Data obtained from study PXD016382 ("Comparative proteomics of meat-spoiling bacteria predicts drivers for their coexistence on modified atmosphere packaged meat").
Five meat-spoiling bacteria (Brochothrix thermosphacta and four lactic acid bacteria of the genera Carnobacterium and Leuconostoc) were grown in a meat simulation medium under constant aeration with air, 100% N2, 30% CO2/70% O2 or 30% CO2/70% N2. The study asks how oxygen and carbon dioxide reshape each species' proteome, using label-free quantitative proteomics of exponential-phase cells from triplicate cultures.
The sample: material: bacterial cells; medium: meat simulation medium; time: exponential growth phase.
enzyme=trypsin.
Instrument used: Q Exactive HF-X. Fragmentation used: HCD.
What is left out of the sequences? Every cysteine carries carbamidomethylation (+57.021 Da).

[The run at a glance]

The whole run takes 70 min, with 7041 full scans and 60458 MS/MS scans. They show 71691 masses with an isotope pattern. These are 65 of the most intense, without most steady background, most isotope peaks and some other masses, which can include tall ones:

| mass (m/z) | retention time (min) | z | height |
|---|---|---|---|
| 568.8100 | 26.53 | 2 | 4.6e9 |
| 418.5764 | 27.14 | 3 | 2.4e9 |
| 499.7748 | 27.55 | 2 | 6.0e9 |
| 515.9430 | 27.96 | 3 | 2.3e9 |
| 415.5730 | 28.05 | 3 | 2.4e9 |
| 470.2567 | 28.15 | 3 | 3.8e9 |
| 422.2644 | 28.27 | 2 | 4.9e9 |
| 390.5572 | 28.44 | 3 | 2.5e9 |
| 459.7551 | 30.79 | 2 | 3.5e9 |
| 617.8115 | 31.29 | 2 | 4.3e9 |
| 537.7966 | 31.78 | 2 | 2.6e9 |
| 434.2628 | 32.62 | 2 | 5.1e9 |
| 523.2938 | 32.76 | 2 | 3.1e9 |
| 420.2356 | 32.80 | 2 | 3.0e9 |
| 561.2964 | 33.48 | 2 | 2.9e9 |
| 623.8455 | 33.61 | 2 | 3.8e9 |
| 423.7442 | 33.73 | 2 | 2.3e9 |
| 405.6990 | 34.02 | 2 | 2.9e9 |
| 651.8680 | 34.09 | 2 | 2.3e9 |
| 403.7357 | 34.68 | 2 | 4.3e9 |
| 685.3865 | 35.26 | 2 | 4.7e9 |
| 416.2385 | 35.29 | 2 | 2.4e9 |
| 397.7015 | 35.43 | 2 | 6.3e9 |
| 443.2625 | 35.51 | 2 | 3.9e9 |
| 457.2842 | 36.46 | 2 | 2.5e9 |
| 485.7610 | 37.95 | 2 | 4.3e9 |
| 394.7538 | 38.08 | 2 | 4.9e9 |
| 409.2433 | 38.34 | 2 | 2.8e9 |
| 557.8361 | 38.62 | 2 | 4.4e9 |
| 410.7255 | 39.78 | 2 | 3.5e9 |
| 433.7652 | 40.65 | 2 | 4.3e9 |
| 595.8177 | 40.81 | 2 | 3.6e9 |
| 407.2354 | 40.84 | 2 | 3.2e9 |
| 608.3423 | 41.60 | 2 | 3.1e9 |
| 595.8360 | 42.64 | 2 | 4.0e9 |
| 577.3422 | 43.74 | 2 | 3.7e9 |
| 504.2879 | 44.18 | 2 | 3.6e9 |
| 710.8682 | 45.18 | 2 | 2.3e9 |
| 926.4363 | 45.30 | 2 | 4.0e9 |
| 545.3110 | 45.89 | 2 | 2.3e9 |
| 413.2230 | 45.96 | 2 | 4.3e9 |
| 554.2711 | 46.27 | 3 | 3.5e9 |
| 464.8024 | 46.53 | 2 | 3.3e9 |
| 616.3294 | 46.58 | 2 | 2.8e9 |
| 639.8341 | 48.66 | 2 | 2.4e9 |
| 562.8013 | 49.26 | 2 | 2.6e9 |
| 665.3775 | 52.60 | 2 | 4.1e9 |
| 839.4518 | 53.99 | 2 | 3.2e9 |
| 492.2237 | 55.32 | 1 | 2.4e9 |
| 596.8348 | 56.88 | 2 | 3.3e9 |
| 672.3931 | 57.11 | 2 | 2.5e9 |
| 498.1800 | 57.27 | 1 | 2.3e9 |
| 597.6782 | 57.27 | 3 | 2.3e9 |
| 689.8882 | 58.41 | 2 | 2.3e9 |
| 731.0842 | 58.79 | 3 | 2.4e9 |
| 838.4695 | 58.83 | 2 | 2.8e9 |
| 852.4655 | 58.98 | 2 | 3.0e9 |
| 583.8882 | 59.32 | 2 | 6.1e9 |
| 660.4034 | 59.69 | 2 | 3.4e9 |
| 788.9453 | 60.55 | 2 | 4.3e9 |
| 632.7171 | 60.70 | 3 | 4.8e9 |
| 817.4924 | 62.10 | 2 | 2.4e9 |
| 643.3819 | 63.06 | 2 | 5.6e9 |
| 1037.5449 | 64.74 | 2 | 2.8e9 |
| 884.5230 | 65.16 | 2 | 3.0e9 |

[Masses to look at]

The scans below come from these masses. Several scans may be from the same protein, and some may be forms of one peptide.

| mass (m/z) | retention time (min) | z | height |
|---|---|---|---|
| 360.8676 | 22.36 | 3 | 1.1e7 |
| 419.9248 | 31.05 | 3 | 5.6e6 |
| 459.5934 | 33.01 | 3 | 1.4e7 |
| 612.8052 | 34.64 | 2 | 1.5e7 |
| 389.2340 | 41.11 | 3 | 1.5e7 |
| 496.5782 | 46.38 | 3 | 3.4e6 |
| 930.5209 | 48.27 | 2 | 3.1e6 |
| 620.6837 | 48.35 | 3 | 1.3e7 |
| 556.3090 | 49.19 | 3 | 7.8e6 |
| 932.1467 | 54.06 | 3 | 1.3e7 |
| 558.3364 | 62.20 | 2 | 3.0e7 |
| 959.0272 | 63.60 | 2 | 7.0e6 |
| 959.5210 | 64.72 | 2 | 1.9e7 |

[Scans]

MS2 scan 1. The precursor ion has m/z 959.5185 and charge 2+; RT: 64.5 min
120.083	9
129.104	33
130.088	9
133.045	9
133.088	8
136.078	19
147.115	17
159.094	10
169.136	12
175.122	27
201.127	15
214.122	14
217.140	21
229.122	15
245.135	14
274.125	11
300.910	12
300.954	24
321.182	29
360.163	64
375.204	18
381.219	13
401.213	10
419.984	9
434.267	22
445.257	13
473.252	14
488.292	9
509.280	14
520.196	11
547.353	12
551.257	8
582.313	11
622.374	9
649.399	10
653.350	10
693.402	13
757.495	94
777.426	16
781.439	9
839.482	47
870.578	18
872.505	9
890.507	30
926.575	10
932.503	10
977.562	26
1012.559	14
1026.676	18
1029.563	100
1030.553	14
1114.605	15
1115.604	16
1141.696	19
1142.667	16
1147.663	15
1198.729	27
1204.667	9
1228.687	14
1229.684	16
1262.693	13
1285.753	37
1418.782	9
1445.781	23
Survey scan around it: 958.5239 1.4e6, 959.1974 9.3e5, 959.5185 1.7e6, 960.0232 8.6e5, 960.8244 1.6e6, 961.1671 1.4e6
Likeliest peptide: IMDLCSGN[Deamidated]GVIPLLLSSK
ID confidence: 0.99
What each peak is:
| m/z | ion |
|---|---|
| 129.10 | y1-H2O |
| 130.09 | y1-NH3 |
| 133.05 | immonium C(cam) |
| 147.12 | y1 |
| 217.14 | a2 |
| 245.14 | b2 |
| 321.18 | y3 |
| 360.16 | b3 |
| 434.27 | y4 |
| 445.26 | a4 |
| 473.25 | b4 |
| 520.20 | int(MDLC) |
| 547.35 | y5 |
| 757.50 | y7 |
| 870.58 | y8 |
| 1026.68 | y10 |
| 1141.70 | y11 |
| 1198.73 | y12 |
| 1285.75 | y13 |
| 1445.78 | y14 |

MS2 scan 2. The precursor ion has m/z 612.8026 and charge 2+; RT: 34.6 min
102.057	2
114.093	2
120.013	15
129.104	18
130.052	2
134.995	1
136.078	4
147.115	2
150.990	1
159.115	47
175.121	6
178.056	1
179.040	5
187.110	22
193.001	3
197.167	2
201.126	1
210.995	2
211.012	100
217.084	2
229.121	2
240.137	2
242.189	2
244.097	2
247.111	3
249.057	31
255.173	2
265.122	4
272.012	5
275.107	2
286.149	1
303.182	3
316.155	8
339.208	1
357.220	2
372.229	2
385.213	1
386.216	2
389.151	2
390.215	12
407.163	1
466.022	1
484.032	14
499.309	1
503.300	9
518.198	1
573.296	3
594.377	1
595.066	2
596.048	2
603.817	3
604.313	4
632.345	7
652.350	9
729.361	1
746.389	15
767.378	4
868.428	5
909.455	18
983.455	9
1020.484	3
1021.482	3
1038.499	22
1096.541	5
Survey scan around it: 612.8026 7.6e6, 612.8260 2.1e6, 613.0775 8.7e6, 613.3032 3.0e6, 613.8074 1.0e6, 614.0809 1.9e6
Likeliest peptide: SVEYNELSQR
ID confidence: 0.90
What each peak is:
| m/z | ion |
|---|---|
| 102.06 | immonium E |
| 136.08 | immonium Y |
| 159.12 | a2 |
| 175.12 | y1 |
| 187.11 | b2 |
| 303.18 | y2 |
| 316.16 | b3 |
| 389.15 | int(EYN-H2O) |
| 390.22 | y3 |
| 407.16 | int(EYN) |
| 503.30 | y4 |
| 632.35 | y5 |
| 729.36 | y6-NH3 |
| 746.39 | y6 |
| 909.46 | y7 |
| 1020.48 | y8-H2O |
| 1021.48 | y8-H2O isotope |
| 1038.50 | y8 |

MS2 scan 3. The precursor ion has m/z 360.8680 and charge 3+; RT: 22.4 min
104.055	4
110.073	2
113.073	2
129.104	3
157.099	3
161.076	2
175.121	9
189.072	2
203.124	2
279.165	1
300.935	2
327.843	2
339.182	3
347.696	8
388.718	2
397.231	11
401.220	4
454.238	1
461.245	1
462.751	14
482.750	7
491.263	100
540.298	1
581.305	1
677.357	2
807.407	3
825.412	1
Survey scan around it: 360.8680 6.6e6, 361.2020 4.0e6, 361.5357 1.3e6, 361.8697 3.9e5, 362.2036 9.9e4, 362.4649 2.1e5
Likeliest peptide: VGMVHRPER
ID confidence: 0.99
What each peak is:
| m/z | ion |
|---|---|
| 104.06 | immonium M |
| 110.07 | immonium H |
| 129.10 | a2 |
| 157.10 | b2 |
| 161.08 | int(GM-CO) |
| 175.12 | y1 |
| 189.07 | int(GM) |
| 279.17 | y4++ |
| 327.84 | y8+++ |
| 339.18 | y5-NH3++ |
| 347.70 | y5++ |
| 388.72 | y6-NH3++ |
| 397.23 | y6++ |
| 401.22 | y3 |
| 454.24 | y7-NH3++ |
| 462.75 | y7++ |
| 482.75 | y8-NH3++ |
| 491.26 | y8++ |
| 540.30 | y4-NH3 |
| 677.36 | y5-NH3 |

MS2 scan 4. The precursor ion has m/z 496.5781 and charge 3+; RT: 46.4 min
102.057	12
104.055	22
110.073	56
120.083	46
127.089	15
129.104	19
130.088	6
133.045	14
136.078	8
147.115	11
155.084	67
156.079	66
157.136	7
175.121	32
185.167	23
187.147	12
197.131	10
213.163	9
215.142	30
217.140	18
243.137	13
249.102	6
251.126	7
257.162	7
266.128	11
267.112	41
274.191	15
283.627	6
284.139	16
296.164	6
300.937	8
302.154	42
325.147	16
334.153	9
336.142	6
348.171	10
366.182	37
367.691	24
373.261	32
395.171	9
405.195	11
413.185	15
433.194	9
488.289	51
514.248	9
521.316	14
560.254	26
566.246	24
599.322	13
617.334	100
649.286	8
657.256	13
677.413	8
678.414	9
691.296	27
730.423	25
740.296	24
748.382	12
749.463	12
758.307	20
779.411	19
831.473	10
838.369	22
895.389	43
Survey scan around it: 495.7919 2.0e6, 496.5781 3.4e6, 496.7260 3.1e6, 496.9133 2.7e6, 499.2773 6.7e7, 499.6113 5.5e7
Likeliest peptide: HEVMCTLEDVVR
ID confidence: 0.99
What each peak is:
| m/z | ion |
|---|---|
| 102.06 | immonium E |
| 104.06 | immonium M |
| 110.07 | immonium H |
| 133.05 | immonium C(cam) |
| 175.12 | y1 |
| 249.10 | b2-H2O |
| 257.16 | y2-NH3 |
| 267.11 | b2 |
| 274.19 | y2 |
| 348.17 | b3-H2O |
| 366.18 | b3 |
| 373.26 | y3 |
| 488.29 | y4 |
| 599.32 | y5-H2O |
| 617.33 | y5 |
| 657.26 | b5 |
| 730.42 | y6 |
| 740.30 | b6-H2O |
| 758.31 | b6 |
| 831.47 | y7 |

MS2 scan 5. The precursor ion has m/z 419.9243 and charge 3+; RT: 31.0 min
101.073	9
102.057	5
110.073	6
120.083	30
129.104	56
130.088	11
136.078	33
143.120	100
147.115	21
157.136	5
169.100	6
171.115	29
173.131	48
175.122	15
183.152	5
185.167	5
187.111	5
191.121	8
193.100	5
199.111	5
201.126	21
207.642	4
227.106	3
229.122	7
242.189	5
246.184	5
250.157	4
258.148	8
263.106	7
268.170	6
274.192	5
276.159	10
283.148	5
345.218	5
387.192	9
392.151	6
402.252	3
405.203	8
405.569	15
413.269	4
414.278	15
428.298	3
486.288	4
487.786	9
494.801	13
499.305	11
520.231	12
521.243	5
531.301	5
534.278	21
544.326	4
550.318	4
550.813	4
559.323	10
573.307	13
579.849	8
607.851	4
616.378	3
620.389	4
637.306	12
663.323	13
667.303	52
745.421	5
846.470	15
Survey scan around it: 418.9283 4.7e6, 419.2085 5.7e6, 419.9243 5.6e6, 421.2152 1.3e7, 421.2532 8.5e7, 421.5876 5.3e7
Likeliest peptide: VALKTETTPAVK
ID confidence: 0.99
What each peak is:
| m/z | ion |
|---|---|
| 102.06 | immonium E |
| 129.10 | y1-H2O |
| 130.09 | y1-NH3 |
| 143.12 | a2 |
| 147.12 | y1 |
| 171.12 | b2 |
| 207.64 | y4++ |
| 246.18 | y2 |
| 268.17 | int(PAV) |
| 414.28 | y4 |
| 487.79 | y9++ |
| 544.33 | y10++ |
| 579.85 | y11++ |
| 616.38 | y6 |
| 745.42 | y7 |
| 846.47 | y8 |

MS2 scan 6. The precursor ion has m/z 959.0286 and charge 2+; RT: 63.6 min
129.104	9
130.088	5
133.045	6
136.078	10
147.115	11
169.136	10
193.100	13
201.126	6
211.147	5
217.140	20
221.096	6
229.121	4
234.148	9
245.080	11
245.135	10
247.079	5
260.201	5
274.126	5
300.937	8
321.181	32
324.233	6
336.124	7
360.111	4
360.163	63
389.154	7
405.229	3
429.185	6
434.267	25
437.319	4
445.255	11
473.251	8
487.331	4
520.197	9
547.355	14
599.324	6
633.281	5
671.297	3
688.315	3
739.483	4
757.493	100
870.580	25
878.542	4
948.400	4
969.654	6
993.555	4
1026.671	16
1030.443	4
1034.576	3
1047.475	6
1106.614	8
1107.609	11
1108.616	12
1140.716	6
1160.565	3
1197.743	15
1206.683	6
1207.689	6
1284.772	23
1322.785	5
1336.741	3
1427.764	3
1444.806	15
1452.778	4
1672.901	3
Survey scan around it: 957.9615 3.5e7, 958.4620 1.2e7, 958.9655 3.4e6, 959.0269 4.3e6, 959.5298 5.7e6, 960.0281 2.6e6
Relative to scan 1, this peptide measures about 0.98 Da lighter. Shared peaks include that scan's b4, y1, y3, y4, y5, y7, y8 and y10. Moved by the same mass: that scan's y11 to 1140.72, y12 to 1197.74, y13 to 1284.77, y14 to 1444.81.
Likeliest peptide: IMDLCSGNGVIPLLLSSK
ID confidence: 0.99
What each peak is:
| m/z | ion |
|---|---|
| 129.10 | y1-H2O |
| 130.09 | y1-NH3 |
| 133.05 | immonium C(cam) |
| 147.12 | y1 |
| 201.13 | int(LS) |
| 211.15 | int(IP) |
| 217.14 | a2 |
| 229.12 | int(DL) |
| 234.15 | y2 |
| 245.14 | b2 |
| 247.08 | int(MD) |
| 274.13 | int(LC) |
| 321.18 | y3 |
| 324.23 | int(IPL) |
| 360.16 | b3 |
| 389.15 | int(DLC) |
| 434.27 | y4 |
| 437.32 | int(IPLL) |
| 445.26 | a4 |
| 473.25 | b4 |
| 520.20 | int(MDLC) |
| 547.36 | y5 |
| 633.28 | b5 |
| 739.48 | y7-H2O |
| 757.49 | y7 |
| 870.58 | y8 |
| 948.40 | b9 |
| 969.65 | y9 |
| 1026.67 | y10 |
| 1030.44 | b10-NH3 |
| 1047.48 | b10 |
| 1140.72 | y11 |
| 1160.57 | b11 |
| 1197.74 | y12 |
| 1284.77 | y13 |
| 1444.81 | y14 |

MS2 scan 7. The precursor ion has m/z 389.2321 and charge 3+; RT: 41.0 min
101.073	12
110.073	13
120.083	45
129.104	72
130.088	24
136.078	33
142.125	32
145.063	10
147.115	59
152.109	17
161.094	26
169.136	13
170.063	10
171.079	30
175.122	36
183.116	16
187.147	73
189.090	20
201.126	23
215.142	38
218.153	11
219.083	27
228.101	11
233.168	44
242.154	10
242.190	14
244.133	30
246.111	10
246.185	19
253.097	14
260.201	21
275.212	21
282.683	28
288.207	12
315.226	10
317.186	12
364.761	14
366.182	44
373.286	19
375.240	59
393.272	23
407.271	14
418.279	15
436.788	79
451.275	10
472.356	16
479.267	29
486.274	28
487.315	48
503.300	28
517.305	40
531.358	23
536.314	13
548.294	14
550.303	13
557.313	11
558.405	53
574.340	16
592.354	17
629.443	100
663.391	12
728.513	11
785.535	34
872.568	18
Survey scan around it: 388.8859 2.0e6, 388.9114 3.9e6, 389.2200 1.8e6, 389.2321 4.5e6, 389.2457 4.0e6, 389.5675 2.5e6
Likeliest peptide: LDHLLAQSLR
ID confidence: 0.99
What each peak is:
| m/z | ion |
|---|---|
| 101.07 | immonium Q |
| 110.07 | immonium H |
| 175.12 | y1 |
| 201.13 | a2 |
| 288.21 | y2 |
| 366.18 | b3 |
| 375.24 | y3 |
| 451.28 | a4 |
| 479.27 | b4 |
| 486.27 | y4-NH3 |
| 503.30 | y4 |
| 557.31 | y5-NH3 |
| 574.34 | y5 |
| 592.35 | b5 |
| 663.39 | b6 |

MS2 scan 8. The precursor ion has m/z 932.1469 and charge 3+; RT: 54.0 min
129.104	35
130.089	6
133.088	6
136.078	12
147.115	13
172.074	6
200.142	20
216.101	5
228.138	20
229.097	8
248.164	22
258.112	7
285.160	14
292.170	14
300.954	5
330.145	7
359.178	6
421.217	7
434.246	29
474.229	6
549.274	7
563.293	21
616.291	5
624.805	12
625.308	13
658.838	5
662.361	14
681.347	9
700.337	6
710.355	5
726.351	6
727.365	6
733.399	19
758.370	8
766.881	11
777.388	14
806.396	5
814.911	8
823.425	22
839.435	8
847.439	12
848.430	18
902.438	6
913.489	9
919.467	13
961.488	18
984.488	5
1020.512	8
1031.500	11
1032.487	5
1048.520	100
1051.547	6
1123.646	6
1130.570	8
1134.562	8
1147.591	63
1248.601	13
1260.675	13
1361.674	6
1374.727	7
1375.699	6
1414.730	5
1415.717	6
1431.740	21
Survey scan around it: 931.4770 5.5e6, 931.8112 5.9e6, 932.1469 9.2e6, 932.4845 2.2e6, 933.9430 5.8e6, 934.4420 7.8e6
Likeliest peptide: YKEQIDAATNNLGNLVSNNGLEWTK with an M+2 precursor
ID confidence: 0.99
What each peak is:
| m/z | ion |
|---|---|
| 129.10 | y1-H2O |
| 130.09 | y1-NH3 |
| 136.08 | immonium Y |
| 147.12 | y1 |
| 172.07 | int(GN) |
| 200.14 | int(NL-CO) |
| 216.10 | int(TN) |
| 228.14 | int(NL) |
| 229.10 | int(NN) |
| 248.16 | y2 |
| 258.11 | int(EQ) |
| 285.16 | int(NLG) |
| 292.17 | b2 |
| 330.15 | int(TNN) |
| 421.22 | b3 |
| 434.25 | y3 |
| 549.27 | b4 |
| 563.29 | y4 |
| 616.29 | b11-NH3++ |
| 624.81 | b11++ |
| 625.31 | b11++ isotope |
| 662.36 | b5 |
| 681.35 | b12++ |
| 733.40 | y6 |
| 758.37 | b14-NH3++ |
| 766.88 | b14++ |
| 777.39 | b6 |
| 814.91 | b15-NH3++ |
| 823.43 | b15++ |
| 847.44 | y7 |
| 848.43 | b7 |
| 902.44 | b8-NH3 |
| 919.47 | b8 |
| 961.49 | y8 |
| 1020.51 | b9 |
| 1031.50 | y9-NH3 |
| 1048.52 | y9 |
| 1130.57 | y10-NH3 |
| 1134.56 | b10 |
| 1147.59 | y10 |
| 1248.60 | b11 |
| 1260.68 | y11 |
| 1374.73 | y12 |
| 1431.74 | y13 |

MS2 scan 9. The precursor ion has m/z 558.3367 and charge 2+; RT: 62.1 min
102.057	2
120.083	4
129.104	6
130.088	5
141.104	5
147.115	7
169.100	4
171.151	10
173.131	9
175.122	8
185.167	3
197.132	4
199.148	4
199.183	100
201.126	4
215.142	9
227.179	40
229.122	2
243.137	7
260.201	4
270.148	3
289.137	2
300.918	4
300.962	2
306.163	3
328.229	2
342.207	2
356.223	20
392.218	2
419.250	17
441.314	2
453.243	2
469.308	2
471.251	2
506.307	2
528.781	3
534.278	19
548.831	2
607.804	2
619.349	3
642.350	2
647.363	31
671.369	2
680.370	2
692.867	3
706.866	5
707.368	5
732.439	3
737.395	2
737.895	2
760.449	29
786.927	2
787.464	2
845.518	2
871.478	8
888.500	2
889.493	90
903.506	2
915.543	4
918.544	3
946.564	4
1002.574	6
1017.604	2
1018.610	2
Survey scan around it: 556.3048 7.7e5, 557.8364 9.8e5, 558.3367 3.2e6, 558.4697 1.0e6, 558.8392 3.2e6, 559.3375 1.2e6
Likeliest peptide: LIEIIDLMR
ID confidence: 0.99
What each peak is:
| m/z | ion |
|---|---|
| 102.06 | immonium E |
| 175.12 | y1 |
| 199.18 | a2 |
| 201.13 | int(ID-CO) |
| 215.14 | int(IE-CO) |
| 227.18 | b2 |
| 229.12 | int(ID) |
| 243.14 | int(IE) |
| 289.14 | y2-NH3 |
| 306.16 | y2 |
| 328.23 | a3 |
| 342.21 | int(IID) |
| 356.22 | b3 |
| 419.25 | y3 |
| 441.31 | a4 |
| 469.31 | b4 |
| 471.25 | int(EIID) |
| 534.28 | y4 |
| 647.36 | y5 |
| 760.45 | y6 |
| 871.48 | y7-H2O |
| 889.49 | y7 |
| 1002.57 | y8 |

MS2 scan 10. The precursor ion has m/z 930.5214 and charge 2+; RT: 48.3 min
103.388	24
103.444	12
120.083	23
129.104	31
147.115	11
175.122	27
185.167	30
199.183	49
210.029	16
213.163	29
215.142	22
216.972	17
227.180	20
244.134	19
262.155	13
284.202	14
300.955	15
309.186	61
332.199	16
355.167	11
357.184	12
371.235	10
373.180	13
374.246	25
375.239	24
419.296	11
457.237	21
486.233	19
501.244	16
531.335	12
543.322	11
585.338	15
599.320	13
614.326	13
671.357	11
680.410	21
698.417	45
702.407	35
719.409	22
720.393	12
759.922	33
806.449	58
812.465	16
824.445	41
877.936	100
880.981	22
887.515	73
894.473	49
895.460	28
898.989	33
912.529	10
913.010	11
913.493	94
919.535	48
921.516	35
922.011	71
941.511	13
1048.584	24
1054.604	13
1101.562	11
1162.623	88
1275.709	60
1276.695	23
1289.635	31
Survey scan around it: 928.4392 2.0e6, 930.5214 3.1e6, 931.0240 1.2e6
Likeliest peptide: VLEDKLNELSSTGVLSR
ID confidence: 0.99
What each peak is:
| m/z | ion |
|---|---|
| 175.12 | y1 |
| 185.17 | a2 |
| 213.16 | b2 |
| 244.13 | int(DK) |
| 262.16 | y2 |
| 355.17 | int(EDK-H2O) |
| 357.18 | int(LNE) |
| 371.24 | int(TGVL) |
| 373.18 | int(EDK) |
| 375.24 | y3 |
| 457.24 | b4 |
| 531.34 | y5 |
| 585.34 | b5 |
| 680.41 | b6-H2O |
| 698.42 | b6 |
| 702.41 | y13++ |
| 719.41 | y7 |
| 759.92 | y14++ |
| 806.45 | y8 |
| 812.47 | b7 |
| 824.45 | y15++ |
| 880.98 | y16++ |
| 919.54 | y9 |
| 921.52 | precursor-H2O++ |
| 922.01 | precursor-NH3++ |
| 941.51 | b8 |
| 1048.58 | y10 |
| 1054.60 | b9 |
| 1162.62 | y11 |
| 1275.71 | y12 |

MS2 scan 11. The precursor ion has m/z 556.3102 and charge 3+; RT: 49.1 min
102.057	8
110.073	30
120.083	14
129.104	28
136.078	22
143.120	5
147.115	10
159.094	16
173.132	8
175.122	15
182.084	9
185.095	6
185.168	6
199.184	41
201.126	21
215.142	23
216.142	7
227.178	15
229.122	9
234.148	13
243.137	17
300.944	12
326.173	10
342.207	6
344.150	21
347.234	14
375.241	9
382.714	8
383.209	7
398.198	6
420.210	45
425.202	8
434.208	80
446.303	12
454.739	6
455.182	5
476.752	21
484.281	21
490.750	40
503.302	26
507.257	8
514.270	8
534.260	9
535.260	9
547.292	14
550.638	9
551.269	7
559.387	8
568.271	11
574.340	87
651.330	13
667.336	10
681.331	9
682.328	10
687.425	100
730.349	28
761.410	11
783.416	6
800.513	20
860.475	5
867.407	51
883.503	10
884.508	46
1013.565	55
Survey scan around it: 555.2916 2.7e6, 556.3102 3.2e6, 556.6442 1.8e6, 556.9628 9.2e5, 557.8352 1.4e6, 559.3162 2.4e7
Compared with scan 7, the neutral mass is about 501.23 Da heavier. The peaks in common include that scan's y1, y3, y4 and y5. Moved by the same mass: that scan's b3 to 867.41 (b7 here).
Likeliest peptide: TDERLDHLLAQSLR
ID confidence: 0.99
What each peak is:
| m/z | ion |
|---|---|
| 102.06 | immonium E |
| 110.07 | immonium H |
| 173.13 | int(SL-CO) |
| 175.12 | y1 |
| 199.18 | int(LL-CO) |
| 201.13 | int(SL) |
| 227.18 | int(LL) |
| 229.12 | int(LD) |
| 375.24 | y3 |
| 425.20 | b7-H2O++ |
| 434.21 | b7++ |
| 484.28 | y12+++ |
| 490.75 | b8++ |
| 503.30 | y4 |
| 514.27 | int(DERL) |
| 547.29 | b9++ |
| 550.64 | precursor-NH3+++ |
| 574.34 | y5 |
| 687.43 | y6 |
| 730.35 | b6 |
| 800.51 | y7 |
| 867.41 | b7 |

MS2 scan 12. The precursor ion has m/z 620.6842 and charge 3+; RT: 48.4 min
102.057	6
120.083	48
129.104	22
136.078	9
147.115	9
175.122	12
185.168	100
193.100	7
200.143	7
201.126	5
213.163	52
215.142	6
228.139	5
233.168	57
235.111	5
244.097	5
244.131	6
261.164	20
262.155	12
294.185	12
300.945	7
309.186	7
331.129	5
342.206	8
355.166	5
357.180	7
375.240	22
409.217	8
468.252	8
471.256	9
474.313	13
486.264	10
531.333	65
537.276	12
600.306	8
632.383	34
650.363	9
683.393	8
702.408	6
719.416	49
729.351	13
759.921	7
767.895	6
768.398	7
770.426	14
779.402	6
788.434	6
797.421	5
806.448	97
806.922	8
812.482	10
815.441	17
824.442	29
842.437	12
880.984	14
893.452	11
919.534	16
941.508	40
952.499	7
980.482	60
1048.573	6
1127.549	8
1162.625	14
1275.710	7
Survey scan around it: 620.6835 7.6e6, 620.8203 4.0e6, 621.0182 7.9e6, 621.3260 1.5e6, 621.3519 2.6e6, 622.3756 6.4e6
Same neutral mass as scan 10, in a different charge state and at about the same time. Shared peaks include scan 10's y9, y10, y11, y12, y13++, y14++, y15++ and y16++.
Likeliest peptide: VLEDKLNELSSTGVLSR
ID confidence: 0.99
What each peak is:
| m/z | ion |
|---|---|
| 102.06 | immonium E |
| 175.12 | y1 |
| 185.17 | a2 |
| 200.14 | int(LN-CO) |
| 201.13 | int(LS) |
| 213.16 | b2 |
| 228.14 | int(LN) |
| 244.10 | int(NE) |
| 244.13 | int(DK) |
| 262.16 | y2 |
| 342.21 | b3 |
| 357.18 | int(LNE) |
| 375.24 | y3 |
| 471.26 | b8++ |
| 474.31 | y4 |
| 486.26 | int(LEDK) |
| 531.33 | y5 |
| 632.38 | y6 |
| 702.41 | y13++ |
| 719.42 | y7 |
| 759.92 | y14++ |
| 788.43 | y8-H2O |
| 806.45 | y8 |
| 815.44 | y15-H2O++ |
| 824.44 | y15++ |
| 880.98 | y16++ |
| 919.53 | y9 |
| 941.51 | b8 |
| 1048.57 | y10 |
| 1162.63 | y11 |
| 1275.71 | y12 |

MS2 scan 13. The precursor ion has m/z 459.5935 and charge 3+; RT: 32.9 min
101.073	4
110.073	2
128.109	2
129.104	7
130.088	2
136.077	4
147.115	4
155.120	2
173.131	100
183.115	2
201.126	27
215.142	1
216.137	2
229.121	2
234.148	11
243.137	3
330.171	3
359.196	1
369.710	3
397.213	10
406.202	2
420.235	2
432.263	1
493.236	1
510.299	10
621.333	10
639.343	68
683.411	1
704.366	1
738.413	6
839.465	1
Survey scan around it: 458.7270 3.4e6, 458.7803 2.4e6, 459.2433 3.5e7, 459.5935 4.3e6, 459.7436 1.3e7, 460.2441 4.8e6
Likeliest peptide: RIQWVHPTPDK
ID confidence: 0.90
What each peak is:
| m/z | ion |
|---|---|
| 110.07 | immonium H |
| 130.09 | y1-NH3 |
| 147.12 | y1 |
| 359.20 | y3 |
| 397.21 | y7++ |
| 683.41 | b5 |

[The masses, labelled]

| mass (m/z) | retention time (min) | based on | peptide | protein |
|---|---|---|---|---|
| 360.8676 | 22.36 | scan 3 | VGMVHRPER | trmNF |
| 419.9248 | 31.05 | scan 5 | VALKTETTPAVK | Anion ABC transporter (Permease)-Major facilitator superfamily MFS_1 transporter (A0A1D2KVI3) |
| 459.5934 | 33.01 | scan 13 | RIQWVHPTPDK | trmNF |
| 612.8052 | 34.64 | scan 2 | SVEYNELSQR | trmNF |
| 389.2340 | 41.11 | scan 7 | LDHLLAQSLR | trmNF |
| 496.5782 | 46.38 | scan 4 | HEVMCTLEDVVR | trmNF |
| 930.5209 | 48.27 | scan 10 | VLEDKLNELSSTGVLSR | yubA |
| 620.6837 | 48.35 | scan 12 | VLEDKLNELSSTGVLSR | yubA |
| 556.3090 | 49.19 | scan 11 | TDERLDHLLAQSLR | trmNF |
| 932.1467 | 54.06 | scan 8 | YKEQIDAATNNLGNLVSNNGLEWTK with an M+2 precursor | yubA |
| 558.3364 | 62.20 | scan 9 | LIEIIDLMR | trmNF |
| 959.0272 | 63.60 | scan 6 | IMDLCSGNGVIPLLLSSK | trmNF |
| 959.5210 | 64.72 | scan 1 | IMDLCSGN[Deamidated]GVIPLLLSSK | trmNF |

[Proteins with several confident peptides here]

- Scans 1, 2, 3, 4, 6, 7, 9, 11 and 13: 8 peptides of tRNA1(Val) (Adenine(37)-N6)-methyltransferase (trmNF, A0A2X0R151). These scans cover residues 7-20, 50-67, 88-97, 146-157, 169-186 and 194-204 of its 247 residues.
- Scans 8, 10 and 12: 2 peptides of AI-2E family transporter (yubA, A0A1D2L8B7). These scans cover residues 123-164 of its 380 residues.